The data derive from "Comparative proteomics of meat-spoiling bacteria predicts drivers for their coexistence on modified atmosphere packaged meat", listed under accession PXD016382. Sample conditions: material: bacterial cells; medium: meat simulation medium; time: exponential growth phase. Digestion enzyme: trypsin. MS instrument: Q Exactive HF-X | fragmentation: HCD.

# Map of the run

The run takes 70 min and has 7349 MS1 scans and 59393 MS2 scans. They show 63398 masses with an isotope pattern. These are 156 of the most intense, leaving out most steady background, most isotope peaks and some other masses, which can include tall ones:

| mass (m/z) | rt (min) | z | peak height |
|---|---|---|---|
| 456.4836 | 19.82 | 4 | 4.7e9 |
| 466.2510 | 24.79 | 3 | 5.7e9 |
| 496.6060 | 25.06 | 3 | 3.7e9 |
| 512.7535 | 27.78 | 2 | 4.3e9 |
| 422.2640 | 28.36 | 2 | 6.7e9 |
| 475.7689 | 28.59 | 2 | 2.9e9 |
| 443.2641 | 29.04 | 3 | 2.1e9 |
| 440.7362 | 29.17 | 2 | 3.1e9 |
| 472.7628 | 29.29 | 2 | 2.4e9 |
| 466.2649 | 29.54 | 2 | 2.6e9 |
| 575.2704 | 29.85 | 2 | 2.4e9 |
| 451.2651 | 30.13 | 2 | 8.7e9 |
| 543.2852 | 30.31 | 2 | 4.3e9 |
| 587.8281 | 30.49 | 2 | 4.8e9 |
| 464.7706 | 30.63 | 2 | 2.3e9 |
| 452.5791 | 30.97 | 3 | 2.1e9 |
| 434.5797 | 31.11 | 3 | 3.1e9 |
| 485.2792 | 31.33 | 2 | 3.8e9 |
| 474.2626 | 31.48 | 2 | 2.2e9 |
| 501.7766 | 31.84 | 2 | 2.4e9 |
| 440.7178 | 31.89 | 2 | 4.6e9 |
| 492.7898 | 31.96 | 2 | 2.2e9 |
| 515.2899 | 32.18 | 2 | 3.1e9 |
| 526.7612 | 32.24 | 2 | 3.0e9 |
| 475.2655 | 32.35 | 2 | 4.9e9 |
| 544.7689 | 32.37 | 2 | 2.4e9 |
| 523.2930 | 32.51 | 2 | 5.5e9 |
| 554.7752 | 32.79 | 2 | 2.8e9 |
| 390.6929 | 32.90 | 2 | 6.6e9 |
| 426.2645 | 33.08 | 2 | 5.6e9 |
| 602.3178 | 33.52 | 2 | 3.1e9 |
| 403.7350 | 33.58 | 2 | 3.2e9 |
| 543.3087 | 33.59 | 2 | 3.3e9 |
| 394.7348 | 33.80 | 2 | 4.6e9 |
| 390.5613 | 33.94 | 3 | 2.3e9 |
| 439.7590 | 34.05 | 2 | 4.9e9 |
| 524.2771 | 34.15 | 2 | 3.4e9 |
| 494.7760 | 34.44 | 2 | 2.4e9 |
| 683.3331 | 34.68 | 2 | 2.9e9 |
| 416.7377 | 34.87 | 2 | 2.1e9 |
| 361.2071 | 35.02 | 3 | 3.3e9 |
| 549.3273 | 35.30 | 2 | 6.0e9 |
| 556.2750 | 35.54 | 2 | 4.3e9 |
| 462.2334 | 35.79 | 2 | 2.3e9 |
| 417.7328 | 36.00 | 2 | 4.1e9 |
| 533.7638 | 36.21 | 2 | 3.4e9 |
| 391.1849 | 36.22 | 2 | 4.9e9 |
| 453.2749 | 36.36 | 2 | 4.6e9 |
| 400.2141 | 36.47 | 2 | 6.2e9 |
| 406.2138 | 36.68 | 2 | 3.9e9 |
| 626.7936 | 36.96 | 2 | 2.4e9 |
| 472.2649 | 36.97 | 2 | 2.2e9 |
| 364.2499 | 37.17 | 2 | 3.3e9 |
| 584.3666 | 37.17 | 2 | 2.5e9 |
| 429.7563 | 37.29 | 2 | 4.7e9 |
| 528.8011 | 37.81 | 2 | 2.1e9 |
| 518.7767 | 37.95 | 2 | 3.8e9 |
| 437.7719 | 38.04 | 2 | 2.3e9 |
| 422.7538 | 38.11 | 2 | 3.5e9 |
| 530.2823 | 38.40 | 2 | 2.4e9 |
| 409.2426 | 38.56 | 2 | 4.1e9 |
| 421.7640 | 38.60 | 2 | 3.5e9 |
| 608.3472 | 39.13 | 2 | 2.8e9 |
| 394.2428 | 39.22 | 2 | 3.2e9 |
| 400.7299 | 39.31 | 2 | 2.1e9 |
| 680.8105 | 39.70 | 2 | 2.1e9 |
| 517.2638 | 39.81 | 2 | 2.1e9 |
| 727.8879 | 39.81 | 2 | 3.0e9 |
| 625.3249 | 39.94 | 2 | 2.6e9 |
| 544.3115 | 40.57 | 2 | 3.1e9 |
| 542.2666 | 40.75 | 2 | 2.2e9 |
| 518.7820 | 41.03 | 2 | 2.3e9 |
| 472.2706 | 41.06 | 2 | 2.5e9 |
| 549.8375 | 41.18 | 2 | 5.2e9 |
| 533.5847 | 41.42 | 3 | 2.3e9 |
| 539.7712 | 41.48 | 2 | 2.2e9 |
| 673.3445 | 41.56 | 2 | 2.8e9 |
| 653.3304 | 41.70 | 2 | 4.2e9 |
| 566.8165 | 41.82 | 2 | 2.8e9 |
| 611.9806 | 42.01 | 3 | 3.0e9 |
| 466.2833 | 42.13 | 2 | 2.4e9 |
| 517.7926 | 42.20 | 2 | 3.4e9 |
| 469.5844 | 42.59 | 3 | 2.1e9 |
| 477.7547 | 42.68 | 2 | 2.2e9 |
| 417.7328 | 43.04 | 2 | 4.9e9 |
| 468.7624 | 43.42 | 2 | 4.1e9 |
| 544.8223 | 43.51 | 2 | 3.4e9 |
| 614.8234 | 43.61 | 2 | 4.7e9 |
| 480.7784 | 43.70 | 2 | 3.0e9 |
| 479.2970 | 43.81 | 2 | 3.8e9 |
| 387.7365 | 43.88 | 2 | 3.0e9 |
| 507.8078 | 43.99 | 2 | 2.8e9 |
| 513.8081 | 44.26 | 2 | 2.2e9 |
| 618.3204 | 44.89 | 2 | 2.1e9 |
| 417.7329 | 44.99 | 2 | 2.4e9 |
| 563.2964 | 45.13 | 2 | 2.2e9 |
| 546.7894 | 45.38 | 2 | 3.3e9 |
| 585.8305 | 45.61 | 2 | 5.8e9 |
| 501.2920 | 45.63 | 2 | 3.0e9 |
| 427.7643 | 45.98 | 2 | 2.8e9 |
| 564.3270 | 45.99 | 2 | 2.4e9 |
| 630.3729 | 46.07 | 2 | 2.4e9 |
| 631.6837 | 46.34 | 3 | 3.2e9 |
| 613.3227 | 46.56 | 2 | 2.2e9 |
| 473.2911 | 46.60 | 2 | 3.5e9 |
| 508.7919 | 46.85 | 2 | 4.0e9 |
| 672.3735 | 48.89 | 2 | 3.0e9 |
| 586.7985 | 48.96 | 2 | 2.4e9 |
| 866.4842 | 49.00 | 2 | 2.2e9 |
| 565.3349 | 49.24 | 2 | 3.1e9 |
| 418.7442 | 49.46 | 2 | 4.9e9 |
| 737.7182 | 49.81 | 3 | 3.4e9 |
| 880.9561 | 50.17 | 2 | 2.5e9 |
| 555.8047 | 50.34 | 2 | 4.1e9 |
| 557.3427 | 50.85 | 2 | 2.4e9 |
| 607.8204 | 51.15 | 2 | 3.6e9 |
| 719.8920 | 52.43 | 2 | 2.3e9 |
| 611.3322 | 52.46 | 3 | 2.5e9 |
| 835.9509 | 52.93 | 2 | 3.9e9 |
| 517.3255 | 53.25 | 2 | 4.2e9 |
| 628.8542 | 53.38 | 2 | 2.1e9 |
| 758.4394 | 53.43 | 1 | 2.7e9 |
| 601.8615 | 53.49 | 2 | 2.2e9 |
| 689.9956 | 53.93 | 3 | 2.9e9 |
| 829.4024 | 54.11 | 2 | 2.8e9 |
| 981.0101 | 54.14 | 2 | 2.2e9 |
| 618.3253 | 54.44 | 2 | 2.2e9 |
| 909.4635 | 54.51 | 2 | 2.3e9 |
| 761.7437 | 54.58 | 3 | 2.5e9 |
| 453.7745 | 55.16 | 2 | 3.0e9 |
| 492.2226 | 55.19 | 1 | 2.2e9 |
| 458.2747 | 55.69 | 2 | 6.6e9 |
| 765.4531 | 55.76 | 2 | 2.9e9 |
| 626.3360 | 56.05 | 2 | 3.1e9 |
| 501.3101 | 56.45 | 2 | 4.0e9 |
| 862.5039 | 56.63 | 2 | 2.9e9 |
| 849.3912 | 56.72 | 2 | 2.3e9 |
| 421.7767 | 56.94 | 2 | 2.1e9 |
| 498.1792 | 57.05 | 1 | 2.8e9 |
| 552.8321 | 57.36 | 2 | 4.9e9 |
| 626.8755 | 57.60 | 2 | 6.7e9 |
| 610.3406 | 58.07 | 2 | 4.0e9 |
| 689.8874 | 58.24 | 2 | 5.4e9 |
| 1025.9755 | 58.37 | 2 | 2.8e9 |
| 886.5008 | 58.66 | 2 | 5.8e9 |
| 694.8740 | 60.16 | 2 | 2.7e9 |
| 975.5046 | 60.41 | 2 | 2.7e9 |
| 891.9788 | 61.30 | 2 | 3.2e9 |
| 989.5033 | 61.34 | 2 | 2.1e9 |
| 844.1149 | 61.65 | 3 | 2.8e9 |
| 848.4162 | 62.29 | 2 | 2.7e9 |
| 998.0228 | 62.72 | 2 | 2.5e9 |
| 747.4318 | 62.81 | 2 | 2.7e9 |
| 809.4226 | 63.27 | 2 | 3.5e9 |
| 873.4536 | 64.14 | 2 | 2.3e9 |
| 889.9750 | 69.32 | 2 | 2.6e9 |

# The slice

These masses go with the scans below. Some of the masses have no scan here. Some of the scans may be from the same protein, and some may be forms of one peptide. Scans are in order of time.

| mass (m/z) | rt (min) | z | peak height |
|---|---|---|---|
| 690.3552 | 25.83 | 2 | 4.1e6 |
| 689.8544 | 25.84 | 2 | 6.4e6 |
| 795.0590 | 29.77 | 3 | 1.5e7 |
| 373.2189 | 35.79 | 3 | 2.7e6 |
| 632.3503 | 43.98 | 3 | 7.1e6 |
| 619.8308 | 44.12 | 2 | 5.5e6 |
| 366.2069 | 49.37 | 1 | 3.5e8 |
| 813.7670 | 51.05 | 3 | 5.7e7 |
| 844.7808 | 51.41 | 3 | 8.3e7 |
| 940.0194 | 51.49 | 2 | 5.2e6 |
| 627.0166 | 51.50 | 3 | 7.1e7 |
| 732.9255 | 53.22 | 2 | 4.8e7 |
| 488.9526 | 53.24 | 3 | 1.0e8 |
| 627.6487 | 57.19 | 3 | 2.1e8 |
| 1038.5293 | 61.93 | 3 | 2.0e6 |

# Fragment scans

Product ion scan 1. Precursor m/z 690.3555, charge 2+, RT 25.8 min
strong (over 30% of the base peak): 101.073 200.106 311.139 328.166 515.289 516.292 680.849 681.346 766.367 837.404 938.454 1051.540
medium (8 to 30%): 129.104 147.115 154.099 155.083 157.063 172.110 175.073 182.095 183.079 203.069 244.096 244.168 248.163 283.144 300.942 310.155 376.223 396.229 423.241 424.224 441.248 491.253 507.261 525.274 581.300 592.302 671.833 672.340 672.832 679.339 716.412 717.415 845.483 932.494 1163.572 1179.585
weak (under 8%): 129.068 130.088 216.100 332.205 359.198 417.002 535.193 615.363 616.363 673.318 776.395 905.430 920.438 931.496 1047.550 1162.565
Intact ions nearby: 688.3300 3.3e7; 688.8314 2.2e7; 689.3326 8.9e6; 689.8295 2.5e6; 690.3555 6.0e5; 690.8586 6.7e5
Interpreted peaks:
| m/z | ion |
|---|---|
| 147.12 | y1 |
| 248.16 | y2 |
| 376.22 | y3 |
| 491.25 | y4 |
| 592.30 | y5 |
| 679.34 | y6 |
| 766.37 | y7 |
| 837.40 | y8 |
| 938.45 | y9 |
| 1051.54 | y10 |
| 200.11 | b2 |
| 328.17 | b3 |
| 441.25 | b4 |
| 129.10 | y1-H2O |
| 130.09 | y1-NH3 |
| 359.20 | y3-NH3 |
| 920.44 | y9-H2O |
| 1162.57 | y11-NH3 |
| 581.30 | y11-H2O++ |
| 182.10 | b2-H2O |
| 183.08 | b2-NH3 |
| 310.16 | b3-H2O |
| 311.14 | b3-NH3 |
| 423.24 | b4-H2O |
| 424.22 | b4-NH3 |
| 525.27 | b5-NH3 |
| 101.07 | a1 |
| 172.11 | a2 |
| 680.85 | precursor-H2O++ |
| 157.06 | internal-SS-H2O |
| 175.07 | internal-SS |
| 216.10 | internal-DQ-CO |
| 244.10 | internal-DQ |
| 681.35 | precursor-H2O++ isotope |
| 1163.57 | y11-NH3 isotope |
Leading candidate: QAQLTASSTDQTK selected as M+1 [very strong]

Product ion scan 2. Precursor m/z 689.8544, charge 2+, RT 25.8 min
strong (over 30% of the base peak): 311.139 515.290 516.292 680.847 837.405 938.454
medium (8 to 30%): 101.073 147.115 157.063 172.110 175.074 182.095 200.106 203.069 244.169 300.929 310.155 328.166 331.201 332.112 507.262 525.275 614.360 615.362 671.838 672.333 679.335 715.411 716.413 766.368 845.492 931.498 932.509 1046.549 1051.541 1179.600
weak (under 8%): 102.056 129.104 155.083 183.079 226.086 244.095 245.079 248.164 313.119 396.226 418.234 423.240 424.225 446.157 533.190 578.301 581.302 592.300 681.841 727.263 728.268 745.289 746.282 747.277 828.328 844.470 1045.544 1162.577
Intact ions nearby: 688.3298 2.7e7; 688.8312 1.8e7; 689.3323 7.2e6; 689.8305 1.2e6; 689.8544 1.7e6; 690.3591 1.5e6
Interpreted peaks:
| m/z | ion |
|---|---|
| 147.12 | y1 |
| 248.16 | y2 |
| 592.30 | y5 |
| 679.34 | y6 |
| 766.37 | y7 |
| 837.41 | y8 |
| 938.45 | y9 |
| 1051.54 | y10 |
| 1179.60 | y11 |
| 200.11 | b2 |
| 328.17 | b3 |
| 129.10 | y1-H2O |
| 1162.58 | y11-NH3 |
| 581.30 | y11-H2O++ |
| 182.10 | b2-H2O |
| 183.08 | b2-NH3 |
| 310.16 | b3-H2O |
| 311.14 | b3-NH3 |
| 423.24 | b4-H2O |
| 424.23 | b4-NH3 |
| 525.28 | b5-NH3 |
| 101.07 | a1 |
| 172.11 | a2 |
| 680.85 | precursor-H2O++ |
| 157.06 | internal-SS-H2O |
| 175.07 | internal-SS |
| 244.10 | internal-DQ |
Leading candidate: QAQLTASSTDQTK [very strong]

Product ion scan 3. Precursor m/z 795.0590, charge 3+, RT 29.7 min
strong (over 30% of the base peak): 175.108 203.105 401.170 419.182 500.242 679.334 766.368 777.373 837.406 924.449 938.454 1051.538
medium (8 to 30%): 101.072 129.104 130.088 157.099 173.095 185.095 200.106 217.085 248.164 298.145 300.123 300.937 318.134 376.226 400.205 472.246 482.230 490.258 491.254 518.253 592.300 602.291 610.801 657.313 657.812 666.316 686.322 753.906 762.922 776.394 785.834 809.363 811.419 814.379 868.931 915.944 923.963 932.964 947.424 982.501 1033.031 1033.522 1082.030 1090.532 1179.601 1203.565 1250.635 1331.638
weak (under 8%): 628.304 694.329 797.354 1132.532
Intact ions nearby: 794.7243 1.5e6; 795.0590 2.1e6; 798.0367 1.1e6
Interpreted peaks:
| m/z | ion |
|---|---|
| 248.16 | y2 |
| 376.23 | y3 |
| 491.25 | y4 |
| 592.30 | y5 |
| 679.33 | y6 |
| 766.37 | y7 |
| 837.41 | y8 |
| 938.45 | y9 |
| 1051.54 | y10 |
| 1179.60 | y11 |
| 1250.64 | y12 |
| 753.91 | y14++ |
| 811.42 | y15++ |
| 868.93 | y16++ |
| 932.96 | y17++ |
| 982.50 | y18++ |
| 1033.03 | y19++ |
| 1090.53 | y20++ |
| 203.11 | b2 |
| 318.13 | b3 |
| 419.18 | b4 |
| 518.25 | b5 |
| 1132.53 | b10 |
| 1203.57 | b11 |
| 602.29 | b11++ |
| 1331.64 | b12 |
| 666.32 | b12++ |
| 129.10 | y1-H2O |
| 130.09 | y1-NH3 |
| 1033.52 | y10-H2O |
| 923.96 | y17-H2O++ |
| 924.45 | y17-NH3++ |
| 1082.03 | y20-NH3++ |
| 185.10 | b2-H2O |
| 300.12 | b3-H2O |
| 401.17 | b4-H2O |
| 500.24 | b5-H2O |
| 628.30 | b6-H2O |
| 657.31 | b12-H2O++ |
| 175.11 | a2 |
| 490.26 | a5 |
| 173.10 | internal-TA |
| 200.11 | internal-QA |
| 217.09 | internal-TD |
| 101.07 | imm. Q |
| 657.81 | b12-H2O++ isotope |
Leading candidate: TTDTVQDDKQAQLTASSTDQTK selected as M+1 [very strong]

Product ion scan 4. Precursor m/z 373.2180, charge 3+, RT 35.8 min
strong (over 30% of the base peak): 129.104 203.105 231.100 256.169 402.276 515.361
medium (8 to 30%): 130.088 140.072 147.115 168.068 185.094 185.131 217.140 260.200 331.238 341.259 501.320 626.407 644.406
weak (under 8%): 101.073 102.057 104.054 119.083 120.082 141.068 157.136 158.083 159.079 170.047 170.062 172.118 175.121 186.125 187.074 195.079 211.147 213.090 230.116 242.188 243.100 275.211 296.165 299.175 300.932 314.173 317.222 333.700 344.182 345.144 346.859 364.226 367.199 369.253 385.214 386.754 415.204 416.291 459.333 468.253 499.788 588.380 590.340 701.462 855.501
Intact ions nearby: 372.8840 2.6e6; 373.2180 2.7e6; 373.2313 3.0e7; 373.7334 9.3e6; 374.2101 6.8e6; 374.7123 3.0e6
Interpreted peaks: nothing assigned
Leading candidate: no peptide assigned

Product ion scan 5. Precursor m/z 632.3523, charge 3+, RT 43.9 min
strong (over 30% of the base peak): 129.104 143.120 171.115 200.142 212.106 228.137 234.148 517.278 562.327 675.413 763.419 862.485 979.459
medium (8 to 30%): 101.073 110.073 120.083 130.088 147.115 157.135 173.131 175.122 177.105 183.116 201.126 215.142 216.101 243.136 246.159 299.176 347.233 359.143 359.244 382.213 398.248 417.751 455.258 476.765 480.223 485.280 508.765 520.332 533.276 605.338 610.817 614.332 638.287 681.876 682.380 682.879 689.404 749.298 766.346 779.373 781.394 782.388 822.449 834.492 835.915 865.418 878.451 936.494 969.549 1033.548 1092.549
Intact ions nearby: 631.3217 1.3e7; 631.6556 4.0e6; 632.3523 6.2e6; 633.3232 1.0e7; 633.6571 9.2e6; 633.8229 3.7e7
Interpreted peaks:
| m/z | ion |
|---|---|
| 147.12 | y1 |
| 234.15 | y2 |
| 347.23 | y3 |
| 562.33 | y5 |
| 675.41 | y6 |
| 822.45 | y7 |
| 936.49 | y8 |
| 1033.55 | y9 |
| 517.28 | y9++ |
| 520.33 | b5 |
| 763.42 | b7 |
| 382.21 | b7++ |
| 862.49 | b8 |
| 610.82 | b11++ |
| 130.09 | y1-NH3 |
| 969.55 | y9-CH4SO |
| 485.28 | y9-CH4SO++ |
| 508.77 | y9-NH3++ |
| 129.10 | a2 |
| 834.49 | a8 |
| 173.13 | internal-IS-CO |
| 183.12 | internal-IS-H2O |
| 201.13 | internal-IS |
| 212.11 | internal-PN |
| 216.10 | internal-SQ |
| 359.14 | internal-PNM(+15.99) |
| 480.22 | internal-HENV |
| 101.07 | imm. Q |
| 110.07 | imm. H |
Leading candidate: VGIIHENVPNM(+15.99)ISQISK [strong]
Apparently also in the isolation window: VALNVQFDNDK, charge 2, m/z 631.83; its peaks: b2 171.12, b4 398.25, y5 638.29, y6 766.35, y7 865.42, y8 979.46, y9 1092.55

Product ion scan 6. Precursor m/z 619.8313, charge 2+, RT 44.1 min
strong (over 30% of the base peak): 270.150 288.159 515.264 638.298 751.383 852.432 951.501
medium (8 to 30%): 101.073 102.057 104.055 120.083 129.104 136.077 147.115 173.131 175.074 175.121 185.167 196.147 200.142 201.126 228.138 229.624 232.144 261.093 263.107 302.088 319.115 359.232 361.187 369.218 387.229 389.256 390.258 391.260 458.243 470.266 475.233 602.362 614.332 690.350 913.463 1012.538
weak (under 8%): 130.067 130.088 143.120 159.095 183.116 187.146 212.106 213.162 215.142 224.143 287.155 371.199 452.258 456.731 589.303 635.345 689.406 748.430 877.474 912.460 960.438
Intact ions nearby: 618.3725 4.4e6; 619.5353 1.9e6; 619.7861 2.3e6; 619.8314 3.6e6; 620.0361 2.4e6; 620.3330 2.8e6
Interpreted peaks:
| m/z | ion |
|---|---|
| 175.12 | y1 |
| 232.14 | y2 |
| 361.19 | y3 |
| 475.23 | y4 |
| 638.30 | y5 |
| 751.38 | y6 |
| 852.43 | y7 |
| 951.50 | y8 |
| 175.07 | b2 |
| 288.16 | b3 |
| 387.23 | b4 |
| 270.15 | b3-H2O |
| 369.22 | b4-H2O |
| 470.27 | b5-H2O |
| 359.23 | a4 |
| 173.13 | internal-SI-CO |
| 183.12 | internal-SI-H2O |
| 185.17 | internal-IV-CO |
| 187.15 | internal-TL-CO |
| 201.13 | internal-SI |
| 213.16 | internal-IV |
| 215.14 | internal-TL |
| 102.06 | imm. E |
| 136.08 | imm. Y |
Leading candidate: SSIVTLYNEGR [moderate]

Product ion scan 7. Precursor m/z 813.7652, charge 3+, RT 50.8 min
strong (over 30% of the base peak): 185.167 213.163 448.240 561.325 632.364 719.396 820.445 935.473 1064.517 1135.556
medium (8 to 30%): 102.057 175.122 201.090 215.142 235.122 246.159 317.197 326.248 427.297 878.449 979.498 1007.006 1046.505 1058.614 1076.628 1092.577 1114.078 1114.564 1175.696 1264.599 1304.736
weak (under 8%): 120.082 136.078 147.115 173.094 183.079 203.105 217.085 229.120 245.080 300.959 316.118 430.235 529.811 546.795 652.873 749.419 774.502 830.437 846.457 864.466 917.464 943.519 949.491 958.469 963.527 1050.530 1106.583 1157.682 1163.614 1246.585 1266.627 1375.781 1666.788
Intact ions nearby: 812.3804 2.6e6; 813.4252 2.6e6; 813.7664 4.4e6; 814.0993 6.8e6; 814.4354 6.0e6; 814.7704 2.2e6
Interpreted peaks:
| m/z | ion |
|---|---|
| 175.12 | y1 |
| 246.16 | y2 |
| 317.20 | y3 |
| 448.24 | y4 |
| 561.33 | y5 |
| 632.36 | y6 |
| 719.40 | y7 |
| 820.45 | y8 |
| 935.47 | y9 |
| 1064.52 | y10 |
| 1135.56 | y11 |
| 1264.60 | y12 |
| 958.47 | y19++ |
| 1007.01 | y20++ |
| 1114.08 | y22++ |
| 213.16 | b2 |
| 326.25 | b3 |
| 427.30 | b4 |
| 774.50 | b7 |
| 1076.63 | b11 |
| 1175.70 | b12 |
| 1304.74 | b13 |
| 652.87 | b13++ |
| 1375.78 | b14 |
| 917.46 | y9-H2O |
| 1046.51 | y10-H2O |
| 1246.59 | y12-H2O |
| 1058.61 | b11-H2O |
| 529.81 | b11-H2O++ |
| 1157.68 | b12-H2O |
| 185.17 | a2 |
| 173.09 | internal-EA-CO |
| 183.08 | internal-EA-H2O |
| 201.09 | internal-EA |
| 215.14 | internal-IT |
| 217.09 | internal-DT |
| 229.12 | internal-VE |
| 235.12 | internal-PH |
| 245.08 | internal-ED |
| 316.12 | internal-AED |
| 102.06 | imm. E |
Leading candidate: VIITPHIGGSTVEAEDTSALMAAR [very strong]

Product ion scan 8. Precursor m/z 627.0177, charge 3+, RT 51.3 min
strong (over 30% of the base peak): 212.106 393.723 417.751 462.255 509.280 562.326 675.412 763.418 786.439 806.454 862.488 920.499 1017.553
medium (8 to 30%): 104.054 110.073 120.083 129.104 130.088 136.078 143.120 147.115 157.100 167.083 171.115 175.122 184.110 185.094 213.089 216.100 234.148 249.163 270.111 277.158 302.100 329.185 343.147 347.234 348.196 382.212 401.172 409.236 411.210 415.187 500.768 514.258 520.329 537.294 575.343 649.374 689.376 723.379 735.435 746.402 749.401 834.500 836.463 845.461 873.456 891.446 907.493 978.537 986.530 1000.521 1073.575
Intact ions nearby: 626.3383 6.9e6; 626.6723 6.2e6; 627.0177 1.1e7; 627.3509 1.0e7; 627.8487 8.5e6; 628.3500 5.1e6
Against scan 5, the neutral mass is about 16.00 Da lighter. Shared peaks include that scan's b7, b7++, b8, y1, y2, y3, y5 and y6. Moved by the same mass, divided by the ion's charge: that scan's y7 to 806.45, y8 to 920.50, y9 to 1017.55, y9++ to 509.28.
Interpreted peaks:
| m/z | ion |
|---|---|
| 147.12 | y1 |
| 234.15 | y2 |
| 347.23 | y3 |
| 562.33 | y5 |
| 675.41 | y6 |
| 806.45 | y7 |
| 920.50 | y8 |
| 1017.55 | y9 |
| 509.28 | y9++ |
| 157.10 | b2 |
| 520.33 | b5 |
| 649.37 | b6 |
| 763.42 | b7 |
| 382.21 | b7++ |
| 862.49 | b8 |
| 537.29 | b10++ |
| 130.09 | y1-NH3 |
| 1000.52 | y9-NH3 |
| 500.77 | y9-NH3++ |
| 845.46 | b8-NH3 |
| 129.10 | a2 |
| 184.11 | internal-PN-CO |
| 212.11 | internal-PN |
| 216.10 | internal-SQ |
| 329.19 | internal-ISQ |
| 343.15 | internal-PNM |
| 104.05 | imm. M |
| 110.07 | imm. H |
Leading candidate: VGIIHENVPNMISQISK [very strong]
Apparently also in the isolation window: VAAYHFTTLSPNIGMVR, charge 3, m/z 626.34; its peaks: b2 171.12, y1 175.12, y4 462.26, y5 575.34, y7 786.44, b8 891.45

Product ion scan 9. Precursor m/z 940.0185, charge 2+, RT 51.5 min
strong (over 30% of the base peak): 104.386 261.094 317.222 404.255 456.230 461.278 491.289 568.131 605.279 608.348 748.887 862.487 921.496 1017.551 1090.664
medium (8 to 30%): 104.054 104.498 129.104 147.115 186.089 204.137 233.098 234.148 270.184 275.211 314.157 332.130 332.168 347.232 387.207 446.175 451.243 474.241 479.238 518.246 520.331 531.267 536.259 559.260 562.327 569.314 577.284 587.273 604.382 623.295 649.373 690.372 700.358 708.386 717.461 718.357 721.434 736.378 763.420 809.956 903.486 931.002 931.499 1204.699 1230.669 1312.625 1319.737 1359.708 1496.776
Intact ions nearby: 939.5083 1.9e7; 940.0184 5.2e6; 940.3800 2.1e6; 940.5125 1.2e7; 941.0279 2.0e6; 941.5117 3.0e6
The same neutral mass as scan 8, in a different charge state and at about the same time. Recurring here: scan 8's b6, b7, b8, y1, y2, y3, y5 and y9.
Interpreted peaks:
| m/z | ion |
|---|---|
| 147.12 | y1 |
| 234.15 | y2 |
| 347.23 | y3 |
| 562.33 | y5 |
| 1017.55 | y9 |
| 1230.67 | y11 |
| 1359.71 | y12 |
| 1496.78 | y13 |
| 748.89 | y13++ |
| 270.18 | b3 |
| 520.33 | b5 |
| 649.37 | b6 |
| 763.42 | b7 |
| 862.49 | b8 |
| 129.10 | a2 |
| 931.50 | precursor-NH3++ |
| 314.16 | internal-MIS-H2O |
| 332.17 | internal-MIS |
| 456.23 | internal-PNMI |
| 104.05 | imm. M |
Leading candidate: VGIIHENVPNMISQISK [very strong]
Apparently also in the isolation window: MEANLDNPYILITDKK, charge 2, m/z 939.50; its peaks: b2 261.09, y2 275.21, b3 332.13, b4 446.18, y4 491.29, b5 559.26, y6 717.46, y9 1090.66, y11 1319.74

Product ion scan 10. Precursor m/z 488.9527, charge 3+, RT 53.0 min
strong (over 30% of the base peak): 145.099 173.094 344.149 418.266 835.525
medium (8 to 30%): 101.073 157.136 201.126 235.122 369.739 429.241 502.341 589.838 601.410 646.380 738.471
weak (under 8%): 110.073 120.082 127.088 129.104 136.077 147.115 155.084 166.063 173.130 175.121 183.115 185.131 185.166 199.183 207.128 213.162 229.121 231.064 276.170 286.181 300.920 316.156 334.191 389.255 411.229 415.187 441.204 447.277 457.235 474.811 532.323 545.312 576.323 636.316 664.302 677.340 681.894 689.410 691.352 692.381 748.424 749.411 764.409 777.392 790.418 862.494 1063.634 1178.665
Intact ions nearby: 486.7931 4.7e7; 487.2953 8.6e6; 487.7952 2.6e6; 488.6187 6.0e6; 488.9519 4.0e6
Interpreted peaks:
| m/z | ion |
|---|---|
| 175.12 | y1 |
| 276.17 | y2 |
| 389.26 | y3 |
| 502.34 | y4 |
| 601.41 | y5 |
| 738.47 | y6 |
| 369.74 | y6++ |
| 835.53 | y7 |
| 418.27 | y7++ |
| 474.81 | y8++ |
| 1063.63 | y9 |
| 532.32 | y9++ |
| 1178.67 | y10 |
| 589.84 | y10++ |
| 646.38 | y11++ |
| 681.89 | y12++ |
| 173.09 | b2 |
| 286.18 | b3 |
| 155.08 | b2-H2O |
| 145.10 | a2 |
| 157.14 | internal-AL-CO |
| 185.13 | internal-AL |
| 185.17 | internal-VI-CO |
| 201.13 | internal-LD-CO |
| 207.13 | internal-PH-CO |
| 213.16 | internal-VI |
| 229.12 | internal-LD |
| 231.06 | internal-DD |
| 235.12 | internal-PH |
| 334.19 | internal-PHV |
| 344.15 | internal-LDD |
| 415.19 | internal-ALDD |
| 441.20 | internal-DDIP |
| 447.28 | internal-IPHV |
| 457.24 | internal-LDDI |
| 110.07 | imm. H |
Leading candidate: TALDDIPHVILTR selected as M+1 [very strong]

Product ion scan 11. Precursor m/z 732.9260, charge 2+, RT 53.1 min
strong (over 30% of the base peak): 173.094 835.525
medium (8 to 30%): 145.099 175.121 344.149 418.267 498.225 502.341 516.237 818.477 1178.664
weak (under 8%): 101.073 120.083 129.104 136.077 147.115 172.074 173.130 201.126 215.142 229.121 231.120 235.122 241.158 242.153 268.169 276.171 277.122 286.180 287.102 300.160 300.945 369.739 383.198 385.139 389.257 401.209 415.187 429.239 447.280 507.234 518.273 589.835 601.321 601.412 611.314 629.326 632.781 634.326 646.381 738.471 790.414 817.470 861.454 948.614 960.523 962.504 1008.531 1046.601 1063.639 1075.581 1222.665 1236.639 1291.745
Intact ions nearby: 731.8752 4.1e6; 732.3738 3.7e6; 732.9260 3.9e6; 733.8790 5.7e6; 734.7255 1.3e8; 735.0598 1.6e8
Interpreted peaks:
| m/z | ion |
|---|---|
| 175.12 | y1 |
| 276.17 | y2 |
| 389.26 | y3 |
| 502.34 | y4 |
| 601.41 | y5 |
| 738.47 | y6 |
| 369.74 | y6++ |
| 835.53 | y7 |
| 418.27 | y7++ |
| 948.61 | y8 |
| 1063.64 | y9 |
| 1178.66 | y10 |
| 589.84 | y10++ |
| 1291.75 | y11 |
| 646.38 | y11++ |
| 173.09 | b2 |
| 286.18 | b3 |
| 401.21 | b4 |
| 516.24 | b5 |
| 629.33 | b6 |
| 962.50 | b9 |
| 268.17 | b3-H2O |
| 383.20 | b4-H2O |
| 498.23 | b5-H2O |
| 611.31 | b6-H2O |
| 145.10 | a2 |
| 201.13 | internal-LD-CO |
| 215.14 | internal-LT |
| 229.12 | internal-LD |
| 235.12 | internal-PH |
| 300.16 | internal-ALD |
| 344.15 | internal-LDD |
| 415.19 | internal-ALDD |
| 447.28 | internal-IPHV |
Leading candidate: TALDDIPHVILTR selected as M+1 [very strong]

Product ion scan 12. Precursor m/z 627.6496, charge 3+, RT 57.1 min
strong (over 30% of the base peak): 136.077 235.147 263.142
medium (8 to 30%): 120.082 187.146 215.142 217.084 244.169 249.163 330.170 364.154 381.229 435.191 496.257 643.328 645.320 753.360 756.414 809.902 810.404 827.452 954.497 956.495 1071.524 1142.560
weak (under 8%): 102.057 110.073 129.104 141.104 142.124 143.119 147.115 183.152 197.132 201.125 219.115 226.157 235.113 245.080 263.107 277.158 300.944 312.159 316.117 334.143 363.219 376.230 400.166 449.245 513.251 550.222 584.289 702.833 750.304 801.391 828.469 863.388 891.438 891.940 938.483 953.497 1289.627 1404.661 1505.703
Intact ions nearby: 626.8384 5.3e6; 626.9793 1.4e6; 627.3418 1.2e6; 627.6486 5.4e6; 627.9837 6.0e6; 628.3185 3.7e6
Interpreted peaks:
| m/z | ion |
|---|---|
| 147.12 | y1 |
| 244.17 | y2 |
| 381.23 | y3 |
| 496.26 | y4 |
| 643.33 | y5 |
| 756.41 | y6 |
| 827.45 | y7 |
| 956.50 | y8 |
| 1071.52 | y9 |
| 1142.56 | y10 |
| 1289.63 | y11 |
| 645.32 | y11++ |
| 1404.66 | y12 |
| 702.83 | y12++ |
| 1505.70 | y13 |
| 753.36 | y13++ |
| 809.90 | y14++ |
| 891.44 | y15++ |
| 263.14 | b2 |
| 376.23 | b3 |
| 129.10 | y1-H2O |
| 226.16 | y2-H2O |
| 363.22 | y3-H2O |
| 938.48 | y8-H2O |
| 801.39 | y14-NH3++ |
| 235.15 | a2 |
| 187.15 | internal-IT-CO |
| 197.13 | internal-IT-H2O |
| 215.14 | internal-IT |
| 217.08 | internal-TD |
| 219.12 | internal-FA |
| 245.08 | internal-DE |
| 249.16 | internal-YI-CO |
| 263.11 | internal-DF |
| 277.16 | internal-YI |
| 312.16 | internal-ITD-H2O |
| 316.12 | internal-ADE |
| 330.17 | internal-ITD |
| 334.14 | internal-DFA |
| 364.15 | internal-TDF |
| 400.17 | internal-FDH |
| 435.19 | internal-TDFA |
| 513.25 | internal-LFDH |
| 102.06 | imm. E |
| 110.07 | imm. H |
| 120.08 | imm. F |
| 136.08 | imm. Y |
| 810.40 | y14++ isotope |
| 891.94 | y15++ isotope |
Leading candidate: VYITDFADEALFDHPK [very strong]

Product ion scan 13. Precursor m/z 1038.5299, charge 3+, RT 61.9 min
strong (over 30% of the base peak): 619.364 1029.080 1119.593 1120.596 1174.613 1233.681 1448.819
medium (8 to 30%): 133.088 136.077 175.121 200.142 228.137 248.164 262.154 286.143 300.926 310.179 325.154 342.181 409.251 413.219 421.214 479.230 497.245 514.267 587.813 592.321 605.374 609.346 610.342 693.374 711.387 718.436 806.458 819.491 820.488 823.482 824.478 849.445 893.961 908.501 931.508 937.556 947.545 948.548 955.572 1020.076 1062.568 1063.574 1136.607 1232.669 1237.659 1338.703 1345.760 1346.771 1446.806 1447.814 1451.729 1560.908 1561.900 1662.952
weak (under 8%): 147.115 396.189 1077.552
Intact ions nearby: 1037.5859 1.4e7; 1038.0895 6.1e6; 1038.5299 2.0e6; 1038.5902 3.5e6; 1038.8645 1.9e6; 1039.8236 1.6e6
Interpreted peaks:
| m/z | ion |
|---|---|
| 147.12 | y1 |
| 248.16 | y2 |
| 605.37 | y5 |
| 849.45 | y7 |
| 1077.55 | y9 |
| 1174.61 | y10 |
| 587.81 | y10++ |
| 1451.73 | y12 |
| 136.08 | imm. Y |
Leading candidate: QLDEYLTTGNIINSVNYPDIDEPFITK selected as M+1 [moderate]; QLDEYLTTGN(+0.98)IINSVNYPDIDEPFITK [very weak]; QLDEYLTTGNIIN(+0.98)SVNYPDIDEPFITK [very weak]

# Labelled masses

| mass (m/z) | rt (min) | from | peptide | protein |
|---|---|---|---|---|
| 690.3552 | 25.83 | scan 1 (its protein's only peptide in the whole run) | QAQLTASSTDQTK selected as M+1 | uasX (rests on one peptide) |
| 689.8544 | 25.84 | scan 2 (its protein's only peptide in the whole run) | QAQLTASSTDQTK | uasX (rests on one peptide) |
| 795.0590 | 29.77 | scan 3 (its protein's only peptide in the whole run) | TTDTVQDDKQAQLTASSTDQTK selected as M+1 | uasX (rests on one peptide) |
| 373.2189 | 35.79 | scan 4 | no label | - |
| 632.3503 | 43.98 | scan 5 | VGIIHENVPNM(+15.99)ISQISK | D-3-phosphoglycerate dehydrogenase (A0A9Q3XTQ0) |
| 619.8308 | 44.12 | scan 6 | SSIVTLYNEGR (uncertain) | - |
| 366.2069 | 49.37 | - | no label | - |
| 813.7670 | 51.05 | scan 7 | VIITPHIGGSTVEAEDTSALMAAR | D-3-phosphoglycerate dehydrogenase (A0A9Q3XTQ0) |
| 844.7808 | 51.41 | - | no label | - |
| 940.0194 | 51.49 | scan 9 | VGIIHENVPNMISQISK | D-3-phosphoglycerate dehydrogenase (A0A9Q3XTQ0) |
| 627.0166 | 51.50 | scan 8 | VGIIHENVPNMISQISK | D-3-phosphoglycerate dehydrogenase (A0A9Q3XTQ0) |
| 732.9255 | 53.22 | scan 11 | TALDDIPHVILTR selected as M+1 | D-3-phosphoglycerate dehydrogenase (A0A9Q3XTQ0) |
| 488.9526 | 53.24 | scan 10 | TALDDIPHVILTR selected as M+1 | D-3-phosphoglycerate dehydrogenase (A0A9Q3XTQ0) |
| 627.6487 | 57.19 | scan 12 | VYITDFADEALFDHPK | D-3-phosphoglycerate dehydrogenase (A0A9Q3XTQ0) |
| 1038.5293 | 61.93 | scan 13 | QLDEYLTTGNIINSVNYPDIDEPFITK selected as M+1 (uncertain) | D-3-phosphoglycerate dehydrogenase (A0A9Q3XTQ0) |

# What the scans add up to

- Scans 1, 2 and 3: 2 peptides of Serine-rich aggregation substance UasX (uasX, A0A9Q3SX09). These scans cover residues 50-71 of its 364 residues.
- Scans 5, 7, 8, 9, 10, 11, 12 and 13: 5 peptides of D-3-phosphoglycerate dehydrogenase (KIJ12_08425, A0A9Q3XTQ0). These scans cover residues 248-314, 317-333 and 373-385 of its 392 residues.